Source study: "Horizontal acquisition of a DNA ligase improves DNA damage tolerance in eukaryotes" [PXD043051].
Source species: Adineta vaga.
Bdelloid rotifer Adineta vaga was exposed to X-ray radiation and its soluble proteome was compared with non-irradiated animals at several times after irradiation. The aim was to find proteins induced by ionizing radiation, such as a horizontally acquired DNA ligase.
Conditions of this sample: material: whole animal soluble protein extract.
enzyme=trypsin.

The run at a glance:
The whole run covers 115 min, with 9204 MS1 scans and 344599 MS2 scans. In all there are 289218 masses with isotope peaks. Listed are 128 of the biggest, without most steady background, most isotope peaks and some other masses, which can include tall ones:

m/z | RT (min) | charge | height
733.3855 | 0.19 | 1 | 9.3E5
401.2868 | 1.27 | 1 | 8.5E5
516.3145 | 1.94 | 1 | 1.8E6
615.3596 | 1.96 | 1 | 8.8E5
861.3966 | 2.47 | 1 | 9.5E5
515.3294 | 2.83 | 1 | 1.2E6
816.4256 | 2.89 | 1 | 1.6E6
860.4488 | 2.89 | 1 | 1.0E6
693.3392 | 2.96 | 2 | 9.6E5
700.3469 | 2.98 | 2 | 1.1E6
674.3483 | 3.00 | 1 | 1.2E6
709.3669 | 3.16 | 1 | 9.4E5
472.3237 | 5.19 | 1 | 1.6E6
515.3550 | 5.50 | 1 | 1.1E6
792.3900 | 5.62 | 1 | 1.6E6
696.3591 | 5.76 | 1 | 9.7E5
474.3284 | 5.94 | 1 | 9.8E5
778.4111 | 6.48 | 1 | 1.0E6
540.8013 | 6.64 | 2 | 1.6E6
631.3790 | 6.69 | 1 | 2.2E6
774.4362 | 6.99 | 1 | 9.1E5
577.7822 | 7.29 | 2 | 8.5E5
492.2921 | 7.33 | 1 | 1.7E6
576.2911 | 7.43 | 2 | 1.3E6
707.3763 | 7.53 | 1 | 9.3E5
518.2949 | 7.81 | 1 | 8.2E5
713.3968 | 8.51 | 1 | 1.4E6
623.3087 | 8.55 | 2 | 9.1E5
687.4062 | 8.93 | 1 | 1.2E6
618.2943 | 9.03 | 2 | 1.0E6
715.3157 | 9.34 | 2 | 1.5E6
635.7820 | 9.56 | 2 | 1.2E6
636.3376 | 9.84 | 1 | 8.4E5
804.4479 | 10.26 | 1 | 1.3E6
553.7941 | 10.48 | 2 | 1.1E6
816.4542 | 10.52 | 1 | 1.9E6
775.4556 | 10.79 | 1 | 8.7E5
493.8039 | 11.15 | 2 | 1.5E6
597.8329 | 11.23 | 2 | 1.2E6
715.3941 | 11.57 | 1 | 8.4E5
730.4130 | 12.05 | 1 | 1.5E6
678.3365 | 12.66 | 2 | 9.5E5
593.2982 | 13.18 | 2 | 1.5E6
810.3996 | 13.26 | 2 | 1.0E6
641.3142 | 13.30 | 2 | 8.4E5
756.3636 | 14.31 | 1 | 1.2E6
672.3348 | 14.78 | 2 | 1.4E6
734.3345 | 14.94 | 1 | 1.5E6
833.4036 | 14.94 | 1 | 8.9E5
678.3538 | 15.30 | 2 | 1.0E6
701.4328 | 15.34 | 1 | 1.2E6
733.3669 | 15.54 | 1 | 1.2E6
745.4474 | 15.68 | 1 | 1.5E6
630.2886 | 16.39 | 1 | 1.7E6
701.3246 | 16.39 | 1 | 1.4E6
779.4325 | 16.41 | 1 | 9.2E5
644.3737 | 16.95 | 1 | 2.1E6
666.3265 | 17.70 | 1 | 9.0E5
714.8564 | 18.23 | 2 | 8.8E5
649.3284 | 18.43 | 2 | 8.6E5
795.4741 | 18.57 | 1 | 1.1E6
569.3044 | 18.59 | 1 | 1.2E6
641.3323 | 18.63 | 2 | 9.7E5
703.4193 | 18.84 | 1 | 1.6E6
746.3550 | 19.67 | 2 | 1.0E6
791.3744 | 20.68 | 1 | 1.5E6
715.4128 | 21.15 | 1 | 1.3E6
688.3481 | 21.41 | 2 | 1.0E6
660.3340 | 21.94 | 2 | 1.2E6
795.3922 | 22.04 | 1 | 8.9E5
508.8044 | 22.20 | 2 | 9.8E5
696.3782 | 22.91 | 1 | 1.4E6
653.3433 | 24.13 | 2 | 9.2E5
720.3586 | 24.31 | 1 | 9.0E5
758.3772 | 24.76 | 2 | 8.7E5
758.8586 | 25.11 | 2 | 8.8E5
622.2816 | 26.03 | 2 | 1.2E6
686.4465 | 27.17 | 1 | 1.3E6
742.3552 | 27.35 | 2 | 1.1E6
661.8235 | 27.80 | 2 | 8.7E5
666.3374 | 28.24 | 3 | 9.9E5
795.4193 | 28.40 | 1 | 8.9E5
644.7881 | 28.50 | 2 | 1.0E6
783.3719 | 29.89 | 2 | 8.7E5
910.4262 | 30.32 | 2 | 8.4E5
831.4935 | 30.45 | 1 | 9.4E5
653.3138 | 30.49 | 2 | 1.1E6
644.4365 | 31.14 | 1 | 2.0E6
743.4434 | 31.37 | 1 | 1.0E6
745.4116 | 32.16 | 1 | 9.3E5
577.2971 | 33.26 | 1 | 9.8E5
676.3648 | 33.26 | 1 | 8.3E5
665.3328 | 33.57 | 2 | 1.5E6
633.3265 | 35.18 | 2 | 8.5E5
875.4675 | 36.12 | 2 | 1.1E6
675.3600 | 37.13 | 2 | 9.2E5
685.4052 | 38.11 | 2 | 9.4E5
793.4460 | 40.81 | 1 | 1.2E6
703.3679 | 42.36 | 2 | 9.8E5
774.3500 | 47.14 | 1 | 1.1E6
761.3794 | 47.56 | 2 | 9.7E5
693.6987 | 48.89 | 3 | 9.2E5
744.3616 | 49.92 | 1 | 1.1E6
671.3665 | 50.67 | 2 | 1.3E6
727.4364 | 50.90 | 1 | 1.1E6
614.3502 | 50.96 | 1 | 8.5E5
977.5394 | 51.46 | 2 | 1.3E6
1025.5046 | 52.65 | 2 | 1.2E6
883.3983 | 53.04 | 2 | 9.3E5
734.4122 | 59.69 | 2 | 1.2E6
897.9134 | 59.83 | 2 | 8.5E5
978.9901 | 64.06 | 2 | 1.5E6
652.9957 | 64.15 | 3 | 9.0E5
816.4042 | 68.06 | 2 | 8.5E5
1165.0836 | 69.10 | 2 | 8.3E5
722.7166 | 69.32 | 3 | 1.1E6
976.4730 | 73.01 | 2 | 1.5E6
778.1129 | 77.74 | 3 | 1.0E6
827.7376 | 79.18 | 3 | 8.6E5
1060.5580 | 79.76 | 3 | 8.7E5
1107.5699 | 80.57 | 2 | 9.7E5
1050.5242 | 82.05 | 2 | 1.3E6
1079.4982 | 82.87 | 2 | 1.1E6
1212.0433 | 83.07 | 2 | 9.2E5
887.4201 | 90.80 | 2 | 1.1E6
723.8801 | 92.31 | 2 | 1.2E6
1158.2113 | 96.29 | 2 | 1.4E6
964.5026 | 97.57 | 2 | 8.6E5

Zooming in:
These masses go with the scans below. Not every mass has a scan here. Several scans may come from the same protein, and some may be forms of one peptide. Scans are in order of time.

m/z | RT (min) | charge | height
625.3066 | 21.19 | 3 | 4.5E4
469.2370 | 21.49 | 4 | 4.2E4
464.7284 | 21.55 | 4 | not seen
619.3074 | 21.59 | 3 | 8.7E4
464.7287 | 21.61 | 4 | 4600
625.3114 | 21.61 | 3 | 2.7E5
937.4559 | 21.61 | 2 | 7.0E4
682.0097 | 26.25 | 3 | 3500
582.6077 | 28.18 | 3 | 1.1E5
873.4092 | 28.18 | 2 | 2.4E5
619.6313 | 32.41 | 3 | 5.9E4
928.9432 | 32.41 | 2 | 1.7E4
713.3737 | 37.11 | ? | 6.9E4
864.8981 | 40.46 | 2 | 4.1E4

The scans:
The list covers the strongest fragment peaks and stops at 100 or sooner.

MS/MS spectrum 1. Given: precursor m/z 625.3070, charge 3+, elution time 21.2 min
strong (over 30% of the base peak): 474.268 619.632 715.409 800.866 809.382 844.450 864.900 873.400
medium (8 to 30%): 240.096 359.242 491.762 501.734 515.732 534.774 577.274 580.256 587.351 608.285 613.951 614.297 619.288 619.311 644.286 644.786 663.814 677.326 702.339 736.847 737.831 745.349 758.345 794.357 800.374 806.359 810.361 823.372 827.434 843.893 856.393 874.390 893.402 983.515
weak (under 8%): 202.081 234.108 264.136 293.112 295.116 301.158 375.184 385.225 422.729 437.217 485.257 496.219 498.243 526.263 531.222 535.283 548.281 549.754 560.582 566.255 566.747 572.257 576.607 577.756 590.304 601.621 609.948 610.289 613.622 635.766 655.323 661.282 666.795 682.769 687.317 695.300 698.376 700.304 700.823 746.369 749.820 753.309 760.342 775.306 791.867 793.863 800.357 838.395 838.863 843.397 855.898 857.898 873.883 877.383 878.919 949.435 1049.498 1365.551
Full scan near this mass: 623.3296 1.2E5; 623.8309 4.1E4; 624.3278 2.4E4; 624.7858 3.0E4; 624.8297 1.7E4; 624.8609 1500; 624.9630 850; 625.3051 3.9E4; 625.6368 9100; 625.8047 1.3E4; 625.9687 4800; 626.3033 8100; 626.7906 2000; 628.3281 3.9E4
Proposed sequence: KQQYEESHEQIDALR (confidence 0.99)
Protein: Myosin heavy chain (EDS130_LOCUS17796, A0A814KYG7, Adineta ricciae)
Ions assigned:
internal-YE: 293.112
y3: 359.242
b3: 385.225
y7++: 422.729
y4: 474.268
b8++: 515.732
y9-NH3++: 526.263
y9++: 534.774
b4: 548.281
b9++: 580.256
y5: 587.351
prec-H2O+++: 619.311
prec-NH3+++: 619.632
b10-NH3++: 635.766
b10++: 644.286
y11++: 663.814
b5: 677.326
y6-NH3: 698.376
b11++: 700.823
y6: 715.409
y12-NH3++: 736.847
y12++: 745.349
b12-NH3++: 749.820
b12++: 758.345
b13++: 793.863
y13-H2O++: 800.374
y13-NH3++: 800.866
b6: 806.359
y13++: 809.382
y7-NH3: 827.434
y7: 844.450
y14-NH3++: 864.900
y14++: 873.400
b7: 893.402

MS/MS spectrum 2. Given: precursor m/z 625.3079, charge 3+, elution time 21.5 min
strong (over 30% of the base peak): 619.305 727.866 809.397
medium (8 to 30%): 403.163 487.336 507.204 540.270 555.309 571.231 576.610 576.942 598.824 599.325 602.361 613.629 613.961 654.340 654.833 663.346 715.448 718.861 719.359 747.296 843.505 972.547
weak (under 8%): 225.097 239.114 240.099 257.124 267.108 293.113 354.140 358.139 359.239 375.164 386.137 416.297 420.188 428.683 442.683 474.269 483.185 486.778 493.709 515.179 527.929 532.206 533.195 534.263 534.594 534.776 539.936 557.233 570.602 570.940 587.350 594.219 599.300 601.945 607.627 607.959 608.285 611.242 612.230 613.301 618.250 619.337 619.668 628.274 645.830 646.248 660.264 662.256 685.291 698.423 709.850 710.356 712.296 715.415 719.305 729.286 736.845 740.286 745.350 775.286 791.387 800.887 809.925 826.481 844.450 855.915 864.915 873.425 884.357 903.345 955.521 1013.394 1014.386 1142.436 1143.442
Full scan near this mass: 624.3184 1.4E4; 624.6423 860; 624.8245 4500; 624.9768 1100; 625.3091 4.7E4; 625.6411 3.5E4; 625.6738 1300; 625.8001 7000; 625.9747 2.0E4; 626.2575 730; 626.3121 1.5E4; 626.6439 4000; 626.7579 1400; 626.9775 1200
Proposed sequence: QQYEESHEQIDALRK (confidence 0.99)
Protein: Myosin heavy chain (EDS130_LOCUS17796, A0A814KYG7, Adineta ricciae)
Ions assigned:
internal-SH: 225.097
b2-H2O: 239.114
b2-NH3: 240.099
b2: 257.124
internal-HE: 267.108
internal-YE: 293.113
internal-ESH: 354.140
b3-NH3: 403.163
y3: 416.297
b3: 420.188
b7-H2O++: 442.683
internal-EESH: 483.185
y8++: 486.778
y4: 487.336
b8-H2O++: 507.204
b4-NH3: 532.206
y13+++: 539.936
y13+++ M+1: 540.270
y9++: 555.309
b9-H2O++: 571.231
y10++: 598.824
y10++ M+1: 599.325
y5: 602.361
prec-H2O+++: 619.305
y11-H2O++: 654.340
y11-NH3++: 654.833
b5-H2O: 660.264
y11++: 663.346
b11-H2O++: 685.291
y6-NH3: 698.423
y6: 715.448
y12-H2O++: 718.861
y12-NH3++: 719.359
y12++: 727.866
b6-H2O: 747.296
y13-NH3++: 800.887
y13++: 809.397
y7-NH3: 826.481
y7: 843.505
y14-NH3++: 864.915
y14++: 873.425
b7-H2O: 884.357
y8-NH3: 955.521
y8: 972.547
b8-H2O: 1013.394
b8-NH3: 1014.386
b9-NH3: 1142.436
b9-NH3 M+1: 1143.442

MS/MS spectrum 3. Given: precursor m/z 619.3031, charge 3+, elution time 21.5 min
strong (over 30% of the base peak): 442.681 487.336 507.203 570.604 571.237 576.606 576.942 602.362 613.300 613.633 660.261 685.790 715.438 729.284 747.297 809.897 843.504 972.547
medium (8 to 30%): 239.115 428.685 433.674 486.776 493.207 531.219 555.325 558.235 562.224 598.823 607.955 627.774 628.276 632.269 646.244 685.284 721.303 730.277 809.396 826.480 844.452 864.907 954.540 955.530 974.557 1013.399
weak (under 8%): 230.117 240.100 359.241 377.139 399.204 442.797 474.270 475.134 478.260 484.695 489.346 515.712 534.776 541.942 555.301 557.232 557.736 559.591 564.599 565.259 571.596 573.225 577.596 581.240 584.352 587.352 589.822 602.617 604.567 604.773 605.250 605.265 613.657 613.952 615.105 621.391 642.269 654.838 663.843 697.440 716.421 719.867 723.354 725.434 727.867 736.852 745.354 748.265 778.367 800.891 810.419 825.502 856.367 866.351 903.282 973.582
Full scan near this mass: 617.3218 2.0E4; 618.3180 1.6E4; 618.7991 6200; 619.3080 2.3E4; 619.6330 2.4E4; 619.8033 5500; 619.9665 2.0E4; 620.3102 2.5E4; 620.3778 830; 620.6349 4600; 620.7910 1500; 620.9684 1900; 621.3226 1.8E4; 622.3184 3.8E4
Proposed sequence: not identified

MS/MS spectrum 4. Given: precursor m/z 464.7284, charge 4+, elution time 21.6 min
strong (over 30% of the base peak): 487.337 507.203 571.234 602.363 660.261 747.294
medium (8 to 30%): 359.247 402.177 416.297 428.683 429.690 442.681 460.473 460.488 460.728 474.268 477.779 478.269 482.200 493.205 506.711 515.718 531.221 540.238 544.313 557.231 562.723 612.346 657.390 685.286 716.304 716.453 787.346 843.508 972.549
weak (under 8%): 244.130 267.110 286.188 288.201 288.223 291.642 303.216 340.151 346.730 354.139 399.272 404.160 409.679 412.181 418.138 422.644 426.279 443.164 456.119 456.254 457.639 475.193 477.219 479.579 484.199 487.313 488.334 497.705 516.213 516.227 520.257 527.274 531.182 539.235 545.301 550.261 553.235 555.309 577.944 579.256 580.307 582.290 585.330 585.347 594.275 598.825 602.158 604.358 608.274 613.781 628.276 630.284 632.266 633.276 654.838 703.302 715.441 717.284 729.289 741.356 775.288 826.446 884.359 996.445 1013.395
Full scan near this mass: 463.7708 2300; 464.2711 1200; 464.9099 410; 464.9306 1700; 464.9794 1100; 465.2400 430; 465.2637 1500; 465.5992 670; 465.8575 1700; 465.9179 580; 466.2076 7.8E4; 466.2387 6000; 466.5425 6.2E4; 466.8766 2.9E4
Proposed sequence: QQYEE(-h2o)SHEQIDALRK (confidence 0.45); or QQYE(-h2o)ESHEQIDALRK (confidence 0.35); or QQYEES(-h2o)HEQIDALRK (confidence 0.10)
The fragments leave the site open.
Protein: Myosin heavy chain (EDS130_LOCUS17796, A0A814KYG7, Adineta ricciae)
Ions assigned (top candidate):
internal-HE: 267.110
y2-NH3: 286.188
y2: 303.216
internal-SHE: 354.139
y3-NH3: 399.272
b3-H2O: 402.177
y3: 416.297
b7++: 442.681
prec-NH3++++: 460.473
prec-NH3++++ M+1: 460.728
y8-H2O++: 477.779
y8-NH3++: 478.269
y12+++: 479.579
internal-SHEQ: 482.200
y4: 487.337
b8++: 507.203
b4-H2O: 531.221
y9++: 555.309
b9-NH3++: 562.723
b9++: 571.234
y5-NH3: 585.330
y10++: 598.825
y5: 602.363
a5: 632.266
b5: 660.261
b11++: 685.286
y6: 715.441
b6-H2O: 729.289
b6: 747.294
y7: 843.508
b7: 884.359
y8: 972.549
b8: 1013.395

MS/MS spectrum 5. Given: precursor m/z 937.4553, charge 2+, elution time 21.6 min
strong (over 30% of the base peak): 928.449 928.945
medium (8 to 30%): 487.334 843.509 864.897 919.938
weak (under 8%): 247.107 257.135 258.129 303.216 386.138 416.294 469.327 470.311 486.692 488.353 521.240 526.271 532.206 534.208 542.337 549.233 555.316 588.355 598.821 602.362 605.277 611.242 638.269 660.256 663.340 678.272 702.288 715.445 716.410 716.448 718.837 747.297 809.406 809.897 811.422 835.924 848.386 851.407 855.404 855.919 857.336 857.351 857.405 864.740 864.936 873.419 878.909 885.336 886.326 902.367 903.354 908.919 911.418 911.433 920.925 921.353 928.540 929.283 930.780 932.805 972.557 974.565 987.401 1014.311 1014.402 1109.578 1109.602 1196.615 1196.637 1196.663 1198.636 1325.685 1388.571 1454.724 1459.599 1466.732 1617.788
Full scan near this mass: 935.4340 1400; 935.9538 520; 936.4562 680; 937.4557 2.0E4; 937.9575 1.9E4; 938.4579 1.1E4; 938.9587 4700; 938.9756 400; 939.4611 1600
Same neutral mass as scan 2, at another charge and at about the same time. Recurring here: scan 2's y6, y7, y8, y9++, y10++, y11++, y13++ and y14++.
Proposed sequence: QQYEESHEQIDALRK (confidence 0.99)
Protein: Myosin heavy chain (EDS130_LOCUS17796, A0A814KYG7, Adineta ricciae)
Ions assigned:
y2: 303.216
y3: 416.294
y4-H2O: 469.327
y4-NH3: 470.311
y4: 487.334
b4-NH3: 532.206
b4: 549.233
y9++: 555.316
y10++: 598.821
y5: 602.362
b5-H2O: 660.256
y11++: 663.340
b5: 678.272
y6: 715.445
b6-H2O: 747.297
y13++: 809.406
y7: 843.509
b14-H2O++: 855.404
y14-NH3++: 864.897
y14++: 873.419
b7-NH3: 885.336
b7: 902.367
prec-H2O++: 928.449
prec-NH3++: 928.945
y8: 972.557
y9: 1109.602
y10: 1196.637
y11: 1325.685
y12: 1454.724
y13: 1617.788

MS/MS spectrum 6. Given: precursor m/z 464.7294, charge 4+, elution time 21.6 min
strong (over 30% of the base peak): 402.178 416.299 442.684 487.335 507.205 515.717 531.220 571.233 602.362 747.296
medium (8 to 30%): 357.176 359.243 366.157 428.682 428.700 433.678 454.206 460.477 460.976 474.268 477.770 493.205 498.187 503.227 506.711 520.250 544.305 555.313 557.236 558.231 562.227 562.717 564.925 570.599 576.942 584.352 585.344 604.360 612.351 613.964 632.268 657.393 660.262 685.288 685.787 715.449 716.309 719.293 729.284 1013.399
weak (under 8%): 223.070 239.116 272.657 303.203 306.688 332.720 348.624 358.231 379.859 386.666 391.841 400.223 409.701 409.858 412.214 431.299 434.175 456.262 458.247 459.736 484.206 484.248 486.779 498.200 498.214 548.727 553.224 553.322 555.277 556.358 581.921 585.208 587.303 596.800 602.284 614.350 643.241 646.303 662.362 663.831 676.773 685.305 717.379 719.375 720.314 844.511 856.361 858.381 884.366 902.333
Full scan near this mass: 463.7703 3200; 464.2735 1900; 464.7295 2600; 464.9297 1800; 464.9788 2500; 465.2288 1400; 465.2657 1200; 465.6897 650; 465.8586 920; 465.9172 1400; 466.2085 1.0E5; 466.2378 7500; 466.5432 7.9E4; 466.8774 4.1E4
Proposed sequence: QQYEE(-h2o)SHEQIDALRK (confidence 0.35); or QQYEES(-h2o)HEQIDALRK (confidence 0.25); or QQYE(-h2o)ESHEQIDALRK (confidence 0.25)
The fragments leave the site open.
Protein: Myosin heavy chain (EDS130_LOCUS17796, A0A814KYG7, Adineta ricciae)
Ions assigned (top candidate):
b2-H2O: 239.116
internal-QID: 357.176
y6++: 358.231
b3-H2O: 402.178
y3: 416.299
b7-H2O++: 433.678
b7-NH3++: 434.175
b7++: 442.684
internal-DALR: 456.262
prec-NH3++++: 460.477
y8-H2O++: 477.770
y8++: 486.779
y4: 487.335
b8-H2O++: 498.200
b8++: 507.205
b4-H2O: 531.220
y9++: 555.313
b9-H2O++: 562.227
b9-NH3++: 562.717
b14+++: 570.599
b9++: 571.233
y5-H2O: 584.352
y5-NH3: 585.344
y5: 602.362
a5: 632.268
b5-NH3: 643.241
b5: 660.262
b11-NH3++: 676.773
b11++: 685.288
y6: 715.449
b6-H2O: 729.284
b6: 747.296
a7: 856.361
b7: 884.366
b8: 1013.399

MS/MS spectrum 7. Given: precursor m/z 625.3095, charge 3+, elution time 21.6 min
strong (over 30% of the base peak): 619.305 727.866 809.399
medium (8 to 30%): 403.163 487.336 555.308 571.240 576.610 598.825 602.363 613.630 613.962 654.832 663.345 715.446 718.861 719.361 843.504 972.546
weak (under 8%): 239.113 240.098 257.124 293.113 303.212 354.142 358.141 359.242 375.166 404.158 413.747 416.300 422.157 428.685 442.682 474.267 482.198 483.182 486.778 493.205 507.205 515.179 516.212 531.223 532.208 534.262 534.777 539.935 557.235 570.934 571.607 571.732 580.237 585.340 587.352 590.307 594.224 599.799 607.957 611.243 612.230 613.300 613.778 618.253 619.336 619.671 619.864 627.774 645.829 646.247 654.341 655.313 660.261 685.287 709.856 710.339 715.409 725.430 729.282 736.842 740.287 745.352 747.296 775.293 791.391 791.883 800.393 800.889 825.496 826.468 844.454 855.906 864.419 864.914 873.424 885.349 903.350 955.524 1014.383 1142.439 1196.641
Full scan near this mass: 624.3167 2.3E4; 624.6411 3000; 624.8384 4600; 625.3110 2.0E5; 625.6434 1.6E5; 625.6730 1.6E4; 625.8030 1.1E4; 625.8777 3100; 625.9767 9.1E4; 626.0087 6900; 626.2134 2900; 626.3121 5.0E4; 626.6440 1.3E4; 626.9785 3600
The same precursor as scan 2 and at about the same time. Recurring here: scan 2's y8++, y9++, y10++, y11++, y12++, y13++, y13+++ and y14++.
Proposed sequence: QQYEESHEQIDALRK (confidence 0.99)
Protein: Myosin heavy chain (EDS130_LOCUS17796, A0A814KYG7, Adineta ricciae)
Ions assigned:
b2-H2O: 239.113
b2-NH3: 240.098
b2: 257.124
internal-YE: 293.113
y2: 303.212
internal-ESH: 354.142
b3-NH3: 403.163
y7-NH3++: 413.747
y3: 416.300
internal-YEE: 422.157
b7-H2O++: 442.682
internal-SHEQ: 482.198
internal-EESH: 483.182
y8++: 486.778
y4: 487.336
b8-H2O++: 507.205
b8++: 516.212
b4-H2O: 531.223
b4-NH3: 532.208
y13+++: 539.935
y9++: 555.308
b9++: 580.237
y5-NH3: 585.340
y10-NH3++: 590.307
y10++: 598.825
y5: 602.363
prec-H2O+++: 619.305
b10-H2O++: 627.774
y11-H2O++: 654.341
y11-NH3++: 654.832
b5-H2O: 660.261
y11++: 663.345
b11-H2O++: 685.287
y6: 715.446
y12-H2O++: 718.861
y12-NH3++: 719.361
y12++: 727.866
b6-H2O: 747.296
y13-H2O++: 800.393
y13-NH3++: 800.889
y13++: 809.399
y7-H2O: 825.496
y7: 843.504
y14-NH3++: 864.914
y14++: 873.424
b7-NH3: 885.349
y8-NH3: 955.524
y8: 972.546
b8-NH3: 1014.383
b9-NH3: 1142.439
y10: 1196.641

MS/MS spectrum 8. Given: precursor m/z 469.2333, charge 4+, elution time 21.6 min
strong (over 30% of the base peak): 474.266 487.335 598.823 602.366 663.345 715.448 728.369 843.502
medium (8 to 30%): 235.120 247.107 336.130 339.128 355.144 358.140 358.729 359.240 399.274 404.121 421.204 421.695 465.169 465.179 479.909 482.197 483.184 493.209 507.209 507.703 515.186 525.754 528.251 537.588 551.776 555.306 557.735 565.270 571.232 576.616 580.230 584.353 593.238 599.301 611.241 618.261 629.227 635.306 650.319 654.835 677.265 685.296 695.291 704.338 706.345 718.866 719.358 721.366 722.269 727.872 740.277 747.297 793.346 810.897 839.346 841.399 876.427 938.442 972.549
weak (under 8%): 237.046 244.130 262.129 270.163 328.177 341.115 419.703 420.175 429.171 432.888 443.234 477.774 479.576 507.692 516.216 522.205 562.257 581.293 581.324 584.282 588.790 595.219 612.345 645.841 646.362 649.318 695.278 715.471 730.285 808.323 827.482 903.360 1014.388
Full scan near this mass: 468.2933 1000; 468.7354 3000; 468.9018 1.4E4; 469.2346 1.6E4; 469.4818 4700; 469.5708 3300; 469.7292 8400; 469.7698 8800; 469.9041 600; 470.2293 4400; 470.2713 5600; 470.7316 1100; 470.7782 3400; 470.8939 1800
Same neutral mass as scan 2, in a different charge state and at about the same time. Shared peaks include that scan's y5, y6, y7, y8, y9++, y10++, y11++ and y12++.
Proposed sequence: QQYEESHEQIDALRK (confidence 0.99)
Protein: Myosin heavy chain (EDS130_LOCUS17796, A0A814KYG7, Adineta ricciae)
Ions assigned:
y3-NH3: 399.274
y8-H2O++: 477.774
internal-SHEQ: 482.197
internal-EESH: 483.184
y4: 487.335
b8-H2O++: 507.209
b8-NH3++: 507.692
b8++: 516.216
y9++: 555.306
b9-H2O++: 571.232
b14+++: 576.616
b9++: 580.230
y5-H2O: 584.353
y10++: 598.823
y5: 602.366
y11-NH3++: 654.835
y11++: 663.345
b11-H2O++: 685.296
y6: 715.448
y12-H2O++: 718.866
y12-NH3++: 719.358
y12++: 727.872
b6-H2O: 747.297
y7: 843.502
y8: 972.549
b8-NH3: 1014.388

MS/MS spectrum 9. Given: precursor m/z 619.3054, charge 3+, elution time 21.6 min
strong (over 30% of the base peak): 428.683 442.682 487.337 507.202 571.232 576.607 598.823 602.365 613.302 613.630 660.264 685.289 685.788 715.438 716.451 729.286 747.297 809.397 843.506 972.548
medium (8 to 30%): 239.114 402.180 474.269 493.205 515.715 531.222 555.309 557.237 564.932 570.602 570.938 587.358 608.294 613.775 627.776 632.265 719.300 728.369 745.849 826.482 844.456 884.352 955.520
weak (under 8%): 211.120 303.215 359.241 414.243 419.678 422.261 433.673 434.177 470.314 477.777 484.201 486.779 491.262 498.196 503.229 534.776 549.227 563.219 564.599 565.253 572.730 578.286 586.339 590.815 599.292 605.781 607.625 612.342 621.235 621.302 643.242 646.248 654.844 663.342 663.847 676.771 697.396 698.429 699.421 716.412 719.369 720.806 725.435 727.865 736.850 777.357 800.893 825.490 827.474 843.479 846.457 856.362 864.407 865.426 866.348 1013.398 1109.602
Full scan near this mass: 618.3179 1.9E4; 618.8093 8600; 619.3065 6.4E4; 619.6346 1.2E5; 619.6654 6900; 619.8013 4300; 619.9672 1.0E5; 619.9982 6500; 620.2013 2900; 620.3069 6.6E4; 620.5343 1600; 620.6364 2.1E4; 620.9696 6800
Proposed sequence: no peptide assigned

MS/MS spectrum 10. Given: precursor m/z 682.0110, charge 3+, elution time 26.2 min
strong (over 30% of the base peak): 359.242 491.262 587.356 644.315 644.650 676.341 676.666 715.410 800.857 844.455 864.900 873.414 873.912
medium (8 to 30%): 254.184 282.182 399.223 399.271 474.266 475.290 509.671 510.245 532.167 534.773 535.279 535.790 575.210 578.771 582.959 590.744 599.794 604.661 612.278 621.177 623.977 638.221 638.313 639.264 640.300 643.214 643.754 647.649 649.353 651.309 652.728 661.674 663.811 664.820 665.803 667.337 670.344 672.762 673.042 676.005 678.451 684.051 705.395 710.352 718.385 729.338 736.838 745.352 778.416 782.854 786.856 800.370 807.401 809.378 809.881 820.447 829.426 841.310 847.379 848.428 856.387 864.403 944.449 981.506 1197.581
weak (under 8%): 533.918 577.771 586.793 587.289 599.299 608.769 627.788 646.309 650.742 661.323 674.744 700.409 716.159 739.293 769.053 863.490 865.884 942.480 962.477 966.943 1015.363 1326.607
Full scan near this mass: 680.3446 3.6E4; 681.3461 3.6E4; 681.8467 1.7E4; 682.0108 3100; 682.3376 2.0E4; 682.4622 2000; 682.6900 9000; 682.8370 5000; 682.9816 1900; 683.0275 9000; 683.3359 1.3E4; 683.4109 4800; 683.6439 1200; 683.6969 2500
Compared with scan 1, this peptide measures about 170.11 Da heavier. Recurring here: that scan's y5, y6, y7, y9++, y11++, y12++, y13++ and y14++. Shifted by that mass, divided by the ion's charge: that scan's b4 to 718.385 (b5 here), b10++ to 729.338 (b11++ here).
Proposed sequence: LK(cam)QQYEESHEQIDALR (confidence 0.65)
Protein: Myosin heavy chain (EDS130_LOCUS17796, A0A814KYG7, Adineta ricciae), if the peptide is right
Ions assigned:
b2-NH3: 282.182
y3: 359.242
a3: 399.271
y4: 474.266
y8++: 491.262
y9++: 534.773
y5: 587.356
y10++: 599.299
y15+++: 644.315
y15+++ M+1: 644.650
y11++: 663.811
prec-H2O+++: 676.005
prec-NH3+++: 676.341
y6: 715.410
b5: 718.385
b11++: 729.338
y12-NH3++: 736.838
y12++: 745.352
y13-H2O++: 800.370
y13-NH3++: 800.857
y13++: 809.378
y13++ M+1: 809.881
b6-H2O: 829.426
y7: 844.455
y14-H2O++: 864.403
y14-NH3++: 864.900
y14++: 873.414
y14++ M+1: 873.912
y8: 981.506
y10: 1197.581
y11: 1326.607

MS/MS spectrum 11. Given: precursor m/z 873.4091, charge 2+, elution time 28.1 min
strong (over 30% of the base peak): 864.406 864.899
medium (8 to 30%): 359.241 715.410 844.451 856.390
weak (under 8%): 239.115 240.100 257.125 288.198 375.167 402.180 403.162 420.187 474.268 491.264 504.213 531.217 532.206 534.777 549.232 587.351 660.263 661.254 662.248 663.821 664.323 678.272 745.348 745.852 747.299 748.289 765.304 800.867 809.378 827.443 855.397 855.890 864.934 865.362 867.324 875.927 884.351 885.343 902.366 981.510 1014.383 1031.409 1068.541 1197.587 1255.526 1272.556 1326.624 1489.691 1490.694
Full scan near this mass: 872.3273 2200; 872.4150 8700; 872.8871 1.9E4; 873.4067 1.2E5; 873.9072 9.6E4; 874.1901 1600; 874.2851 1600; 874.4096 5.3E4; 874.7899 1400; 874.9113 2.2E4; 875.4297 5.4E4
Against scan 5, this peptide measures about 128.09 Da lighter. The peaks in common include scan 5's b4, b5 and b7. Moved by the same mass: scan 5's y4 to 359.241 (y3 here), y5 to 474.268 (y4 here), y6 to 587.351 (y5 here), y7 to 715.410 (y6 here), y8 to 844.451 (y7 here).
Proposed sequence: QQYEESHEQIDALR (confidence 0.99)
Protein: Myosin heavy chain (EDS130_LOCUS17796, A0A814KYG7, Adineta ricciae)
Ions assigned:
b2-H2O: 239.115
b2-NH3: 240.100
b2: 257.125
y3: 359.241
b3-H2O: 402.180
b3-NH3: 403.162
b3: 420.187
y4: 474.268
y8++: 491.264
b4-H2O: 531.217
b4-NH3: 532.206
y9++: 534.777
b4: 549.232
y5: 587.351
b5-H2O: 660.263
b5-NH3: 661.254
y11++: 663.821
y11++ M+1: 664.323
b5: 678.272
y6: 715.410
y12++: 745.348
y12++ M+1: 745.852
b6-H2O: 747.299
b6-NH3: 748.289
b6: 765.304
y13-NH3++: 800.867
y13++: 809.378
y7: 844.451
prec-H2O++: 864.406
prec-NH3++: 864.899
b7-H2O: 884.351
b7-NH3: 885.343
b7: 902.366
y8: 981.510
b8-NH3: 1014.383
b8: 1031.409
y9: 1068.541
y10: 1197.587
b10-NH3: 1255.526
b10: 1272.556
y11: 1326.624
y12: 1489.691
y12 M+1: 1490.694

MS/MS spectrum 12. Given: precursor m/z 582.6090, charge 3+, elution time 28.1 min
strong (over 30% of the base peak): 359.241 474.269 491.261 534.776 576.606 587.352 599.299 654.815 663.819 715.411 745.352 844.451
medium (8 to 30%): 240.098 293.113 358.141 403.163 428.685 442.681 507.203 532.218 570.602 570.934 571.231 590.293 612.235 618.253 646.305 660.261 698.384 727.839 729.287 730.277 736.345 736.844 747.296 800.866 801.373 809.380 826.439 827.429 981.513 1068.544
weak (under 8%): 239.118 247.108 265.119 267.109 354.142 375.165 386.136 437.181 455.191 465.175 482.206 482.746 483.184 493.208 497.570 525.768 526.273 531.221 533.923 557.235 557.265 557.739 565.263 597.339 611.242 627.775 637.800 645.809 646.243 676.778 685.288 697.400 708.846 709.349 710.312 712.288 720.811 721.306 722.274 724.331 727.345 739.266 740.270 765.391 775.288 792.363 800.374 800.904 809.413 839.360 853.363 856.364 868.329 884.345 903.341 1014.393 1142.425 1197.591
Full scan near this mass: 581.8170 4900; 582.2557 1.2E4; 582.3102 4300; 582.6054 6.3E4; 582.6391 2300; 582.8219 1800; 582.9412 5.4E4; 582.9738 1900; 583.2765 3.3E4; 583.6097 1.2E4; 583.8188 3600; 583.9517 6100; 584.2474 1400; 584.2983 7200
Same neutral mass as scan 11, at another charge and at about the same time. Shared peaks include scan 11's y8, y8++, y9, y9++, y10, y11++, y12++ and y13++.
Proposed sequence: QQYEESHEQIDALR (confidence 0.99)
Protein: Myosin heavy chain (EDS130_LOCUS17796, A0A814KYG7, Adineta ricciae)
Ions assigned:
b2-NH3: 240.098
internal-YE-CO: 265.119
internal-HE: 267.109
internal-YE: 293.113
internal-ESH: 354.142
y3: 359.241
b3-NH3: 403.163
b7-H2O++: 442.681
y4: 474.269
y8-NH3++: 482.746
internal-EESH: 483.184
y8++: 491.261
b8-H2O++: 507.203
y9-H2O++: 525.768
y9-H2O++ M+1: 526.273
b4-H2O: 531.221
y9++: 534.776
b9-H2O++: 571.231
prec-H2O+++: 576.606
y5: 587.352
y10-H2O++: 590.293
y10++: 599.299
b10-H2O++: 627.775
y11-H2O++: 654.815
b5-H2O: 660.261
y11++: 663.819
b11-H2O++: 685.288
y6-H2O: 697.400
y6-NH3: 698.384
y6: 715.411
b12-H2O++: 720.811
b12-H2O++ M+1: 721.306
y12-H2O++: 736.345
y12-NH3++: 736.844
y12++: 745.352
b6-H2O: 747.296
y13-H2O++: 800.374
y13-NH3++: 800.866
y13-NH3++ M+1: 801.373
y13++: 809.380
y7-H2O: 826.439
y7-NH3: 827.429
y7: 844.451
y8: 981.513
y9: 1068.544
y10: 1197.591

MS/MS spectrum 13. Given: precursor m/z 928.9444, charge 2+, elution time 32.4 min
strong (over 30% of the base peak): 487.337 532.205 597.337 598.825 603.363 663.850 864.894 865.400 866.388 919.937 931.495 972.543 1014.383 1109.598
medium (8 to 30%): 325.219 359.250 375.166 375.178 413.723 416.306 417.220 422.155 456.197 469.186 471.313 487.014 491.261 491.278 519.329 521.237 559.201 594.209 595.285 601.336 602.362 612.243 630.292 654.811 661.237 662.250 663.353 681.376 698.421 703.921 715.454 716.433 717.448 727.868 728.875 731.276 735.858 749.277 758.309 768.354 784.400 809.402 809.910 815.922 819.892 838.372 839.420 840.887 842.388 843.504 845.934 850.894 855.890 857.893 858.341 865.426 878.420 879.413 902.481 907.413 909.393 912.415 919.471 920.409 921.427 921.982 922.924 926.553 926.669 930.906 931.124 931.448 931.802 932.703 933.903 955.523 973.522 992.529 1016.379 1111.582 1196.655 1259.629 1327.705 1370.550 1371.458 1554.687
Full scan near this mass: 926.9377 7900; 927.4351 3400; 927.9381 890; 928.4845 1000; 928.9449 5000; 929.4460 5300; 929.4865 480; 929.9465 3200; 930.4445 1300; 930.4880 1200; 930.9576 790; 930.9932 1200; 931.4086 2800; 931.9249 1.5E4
Against scan 5, this peptide measures about 17.02 Da lighter. The peaks in common include that scan's y6, y7, y8, y9, y10, y10++, y11++ and y13++. Moved by the same mass: scan 5's b4 to 532.205, b5 to 661.237.
Proposed sequence: (pyro)-QQYEESHEQIDALRK (confidence 0.99)
Protein: Myosin heavy chain (EDS130_LOCUS17796, A0A814KYG7, Adineta ricciae)
Ions assigned:
a3: 375.166
y3: 416.306
internal-YEE: 422.155
y4: 487.337
b4: 532.205
y10++: 598.825
y5: 602.362
b5: 661.237
y11++: 663.353
y6-NH3: 698.421
y6: 715.454
y12++: 727.868
y13++: 809.402
y13++ M+1: 809.910
y7: 843.504
b14++: 855.890
prec-H2O++: 919.937
y8-NH3: 955.523
y8: 972.543
b8: 1014.383
y9: 1109.598
y10: 1196.655
b11: 1370.550
b13: 1554.687

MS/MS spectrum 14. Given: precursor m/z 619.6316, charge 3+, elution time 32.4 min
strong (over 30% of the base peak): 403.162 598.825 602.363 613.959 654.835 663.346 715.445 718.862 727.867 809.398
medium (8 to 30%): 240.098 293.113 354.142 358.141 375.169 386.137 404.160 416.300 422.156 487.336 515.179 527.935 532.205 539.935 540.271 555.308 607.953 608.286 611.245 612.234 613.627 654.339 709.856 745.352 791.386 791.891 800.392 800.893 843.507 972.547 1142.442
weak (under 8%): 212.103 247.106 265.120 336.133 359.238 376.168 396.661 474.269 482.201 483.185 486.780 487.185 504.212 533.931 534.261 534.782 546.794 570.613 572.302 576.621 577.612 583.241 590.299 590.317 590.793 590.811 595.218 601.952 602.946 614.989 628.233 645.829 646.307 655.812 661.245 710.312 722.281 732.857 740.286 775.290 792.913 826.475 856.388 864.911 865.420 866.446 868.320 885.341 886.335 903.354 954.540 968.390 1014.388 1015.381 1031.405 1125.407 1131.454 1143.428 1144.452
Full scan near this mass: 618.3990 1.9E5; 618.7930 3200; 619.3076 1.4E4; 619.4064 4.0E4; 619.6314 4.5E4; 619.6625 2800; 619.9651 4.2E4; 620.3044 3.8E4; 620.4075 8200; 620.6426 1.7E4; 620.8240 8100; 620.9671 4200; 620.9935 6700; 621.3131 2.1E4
Same neutral mass as scan 13, in a different charge state and at about the same time. Shared peaks include that scan's y5, y6, y7, y8, y10++, y11++, y12++ and y13++.
Proposed sequence: (pyro)-QQYEESHEQIDALRK (confidence 0.99)
Protein: Myosin heavy chain (EDS130_LOCUS17796, A0A814KYG7, Adineta ricciae)
Ions assigned:
a2: 212.103
b2: 240.098
internal-YE-CO: 265.120
internal-YE: 293.113
internal-ESH-H2O: 336.133
internal-ESH: 354.142
a3: 375.169
b3-NH3: 386.137
b3: 403.162
y3: 416.300
internal-YEE: 422.156
internal-SHEQ: 482.201
internal-EESH: 483.185
y8++: 486.780
y4: 487.336
a4: 504.212
b4-NH3: 515.179
b4: 532.205
y13+++: 539.935
y13+++ M+1: 540.271
y9-NH3++: 546.794
y9++: 555.308
y10++: 598.825
y5: 602.363
prec-H2O+++: 613.627
prec-NH3+++: 613.959
y11-H2O++: 654.339
y11-NH3++: 654.835
b5: 661.245
y11++: 663.346
y6: 715.445
y12-H2O++: 718.862
y12++: 727.867
y13-H2O++: 800.392
y13-H2O++ M+1: 800.893
y13++: 809.398
y7-NH3: 826.475
y7: 843.507
y14-NH3++: 864.911
y14-NH3++ M+1: 865.420
b7-NH3: 868.320
b7: 885.341
y8-H2O: 954.540
y8: 972.547
b8: 1014.388
b9-NH3: 1125.407
b9: 1142.442

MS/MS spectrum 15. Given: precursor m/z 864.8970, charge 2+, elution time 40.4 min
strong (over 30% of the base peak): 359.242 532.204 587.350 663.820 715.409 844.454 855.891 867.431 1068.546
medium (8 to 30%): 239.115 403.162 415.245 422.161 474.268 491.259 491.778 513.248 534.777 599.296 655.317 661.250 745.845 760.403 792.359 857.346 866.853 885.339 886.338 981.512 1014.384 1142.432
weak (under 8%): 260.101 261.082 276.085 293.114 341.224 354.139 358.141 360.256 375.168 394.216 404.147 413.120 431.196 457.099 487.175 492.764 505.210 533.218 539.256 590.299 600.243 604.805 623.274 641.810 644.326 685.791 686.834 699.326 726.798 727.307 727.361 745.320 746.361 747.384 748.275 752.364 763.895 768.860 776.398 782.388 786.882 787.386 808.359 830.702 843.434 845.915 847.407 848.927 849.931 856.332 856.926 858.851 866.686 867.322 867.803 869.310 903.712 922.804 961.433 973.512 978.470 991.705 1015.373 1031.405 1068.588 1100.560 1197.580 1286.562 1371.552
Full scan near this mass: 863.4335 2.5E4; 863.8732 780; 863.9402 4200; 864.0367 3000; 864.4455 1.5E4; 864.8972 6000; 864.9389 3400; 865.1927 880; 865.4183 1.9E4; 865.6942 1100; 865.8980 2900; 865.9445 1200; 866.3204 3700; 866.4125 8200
Against scan 11, the neutral mass is about 17.02 Da lighter. The peaks in common include that scan's y6, y7, y8, y8++, y9, y9++, y10 and y11++. Shifted by that mass: that scan's b3 to 403.162, b4 to 532.204, b5 to 661.250, b6 to 748.275, b7 to 885.339.
Proposed sequence: (pyro)-QQYEESHEQIDALR (confidence 0.99)
Protein: Myosin heavy chain (EDS130_LOCUS17796, A0A814KYG7, Adineta ricciae)
Ions assigned:
internal-YE: 293.114
internal-ESH: 354.139
y3: 359.242
a3: 375.168
b3: 403.162
y4: 474.268
y8++: 491.259
b4: 532.204
y9++: 534.777
y5: 587.350
y10-H2O++: 590.299
y10++: 599.296
b5: 661.250
y11++: 663.820
b11++: 685.791
y6: 715.409
b6: 748.275
y7: 844.454
prec-H2O++: 855.891
a7: 857.346
b7-H2O: 867.322
b7: 885.339
y8: 981.512
b8: 1014.384
y9: 1068.546
b9: 1142.432
y10: 1197.580

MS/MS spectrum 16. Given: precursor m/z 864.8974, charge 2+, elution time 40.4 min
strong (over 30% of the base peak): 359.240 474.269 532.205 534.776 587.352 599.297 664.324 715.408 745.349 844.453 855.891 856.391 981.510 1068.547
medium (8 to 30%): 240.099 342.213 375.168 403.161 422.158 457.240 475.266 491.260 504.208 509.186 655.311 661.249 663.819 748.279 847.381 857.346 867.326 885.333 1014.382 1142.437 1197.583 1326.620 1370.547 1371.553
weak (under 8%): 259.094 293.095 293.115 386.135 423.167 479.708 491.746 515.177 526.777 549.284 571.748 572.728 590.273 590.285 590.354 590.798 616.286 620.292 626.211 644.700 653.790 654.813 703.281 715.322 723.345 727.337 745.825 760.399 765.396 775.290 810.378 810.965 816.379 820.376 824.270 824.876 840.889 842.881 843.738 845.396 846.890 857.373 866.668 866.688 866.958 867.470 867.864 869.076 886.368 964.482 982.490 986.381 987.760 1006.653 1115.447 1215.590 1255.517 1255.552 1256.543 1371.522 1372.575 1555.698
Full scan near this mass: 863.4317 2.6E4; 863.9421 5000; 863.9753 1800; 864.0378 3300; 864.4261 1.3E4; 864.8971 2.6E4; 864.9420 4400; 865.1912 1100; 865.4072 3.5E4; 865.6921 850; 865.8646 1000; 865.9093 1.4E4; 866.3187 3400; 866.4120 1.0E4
Same precursor as scan 15 and at about the same time. Recurring here: scan 15's y7, y8, y8++, y9, y9++, y10, y10++ and y11++.
Proposed sequence: (pyro)-QQYEESHEQIDALR (confidence 0.99)
Protein: Myosin heavy chain (EDS130_LOCUS17796, A0A814KYG7, Adineta ricciae)
Ions assigned:
b2: 240.099
internal-EE: 259.094
internal-YE: 293.115
y3-NH3: 342.213
y3: 359.240
a3: 375.168
b3-NH3: 386.135
b3: 403.161
internal-YEE: 422.158
y4-NH3: 457.240
y4: 474.269
y8++: 491.260
a4: 504.208
internal-YEES: 509.186
b4-NH3: 515.177
b4: 532.205
y9++: 534.776
y5: 587.352
y10-H2O++: 590.285
y10++: 599.297
y11-H2O++: 654.813
y11-NH3++: 655.311
b5: 661.249
y11++: 663.819
y11++ M+1: 664.324
y6: 715.408
y12++: 745.349
b6: 748.279
y7: 844.453
prec-H2O++: 855.891
prec-NH3++: 856.391
a7: 857.346
b7-H2O: 867.326
b7: 885.333
y8-NH3: 964.482
y8: 981.510
a8: 986.381
b8: 1014.382
y9: 1068.547
b9: 1142.437
y10: 1197.583
b10: 1255.517
y11: 1326.620
b11: 1370.547

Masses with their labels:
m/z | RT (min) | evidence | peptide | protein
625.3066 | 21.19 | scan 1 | KQQYEESHEQIDALR | Myosin heavy chain (A0A814KYG7)
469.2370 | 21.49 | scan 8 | QQYEESHEQIDALRK | Myosin heavy chain (A0A814KYG7)
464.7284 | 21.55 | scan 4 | QQYEE(-h2o)SHEQIDALRK (site uncertain) | Myosin heavy chain (A0A814KYG7)
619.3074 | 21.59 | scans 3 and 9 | no label | -
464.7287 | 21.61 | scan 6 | QQYEE(-h2o)SHEQIDALRK (site uncertain) | Myosin heavy chain (A0A814KYG7)
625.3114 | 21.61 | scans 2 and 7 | QQYEESHEQIDALRK | Myosin heavy chain (A0A814KYG7)
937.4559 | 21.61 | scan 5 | QQYEESHEQIDALRK | Myosin heavy chain (A0A814KYG7)
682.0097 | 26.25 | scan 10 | LK(cam)QQYEESHEQIDALR (uncertain) | Myosin heavy chain (A0A814KYG7), if the peptide is right
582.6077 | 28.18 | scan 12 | QQYEESHEQIDALR | Myosin heavy chain (A0A814KYG7)
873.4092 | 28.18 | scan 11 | QQYEESHEQIDALR | Myosin heavy chain (A0A814KYG7)
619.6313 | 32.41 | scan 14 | (pyro)-QQYEESHEQIDALRK | Myosin heavy chain (A0A814KYG7)
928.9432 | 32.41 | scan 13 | (pyro)-QQYEESHEQIDALRK | Myosin heavy chain (A0A814KYG7)
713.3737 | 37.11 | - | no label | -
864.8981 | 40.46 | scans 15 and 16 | (pyro)-QQYEESHEQIDALR | Myosin heavy chain (A0A814KYG7)

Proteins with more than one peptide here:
- Scans 1, 2, 4, 5, 6, 7, 8, 11, 12, 13, 14, 15 and 16: 3 peptides of Myosin heavy chain (EDS130_LOCUS17796, A0A814KYG7, Adineta ricciae). These scans cover residues 1835-1850 of its 2309 residues. Scan 10 may belong here too.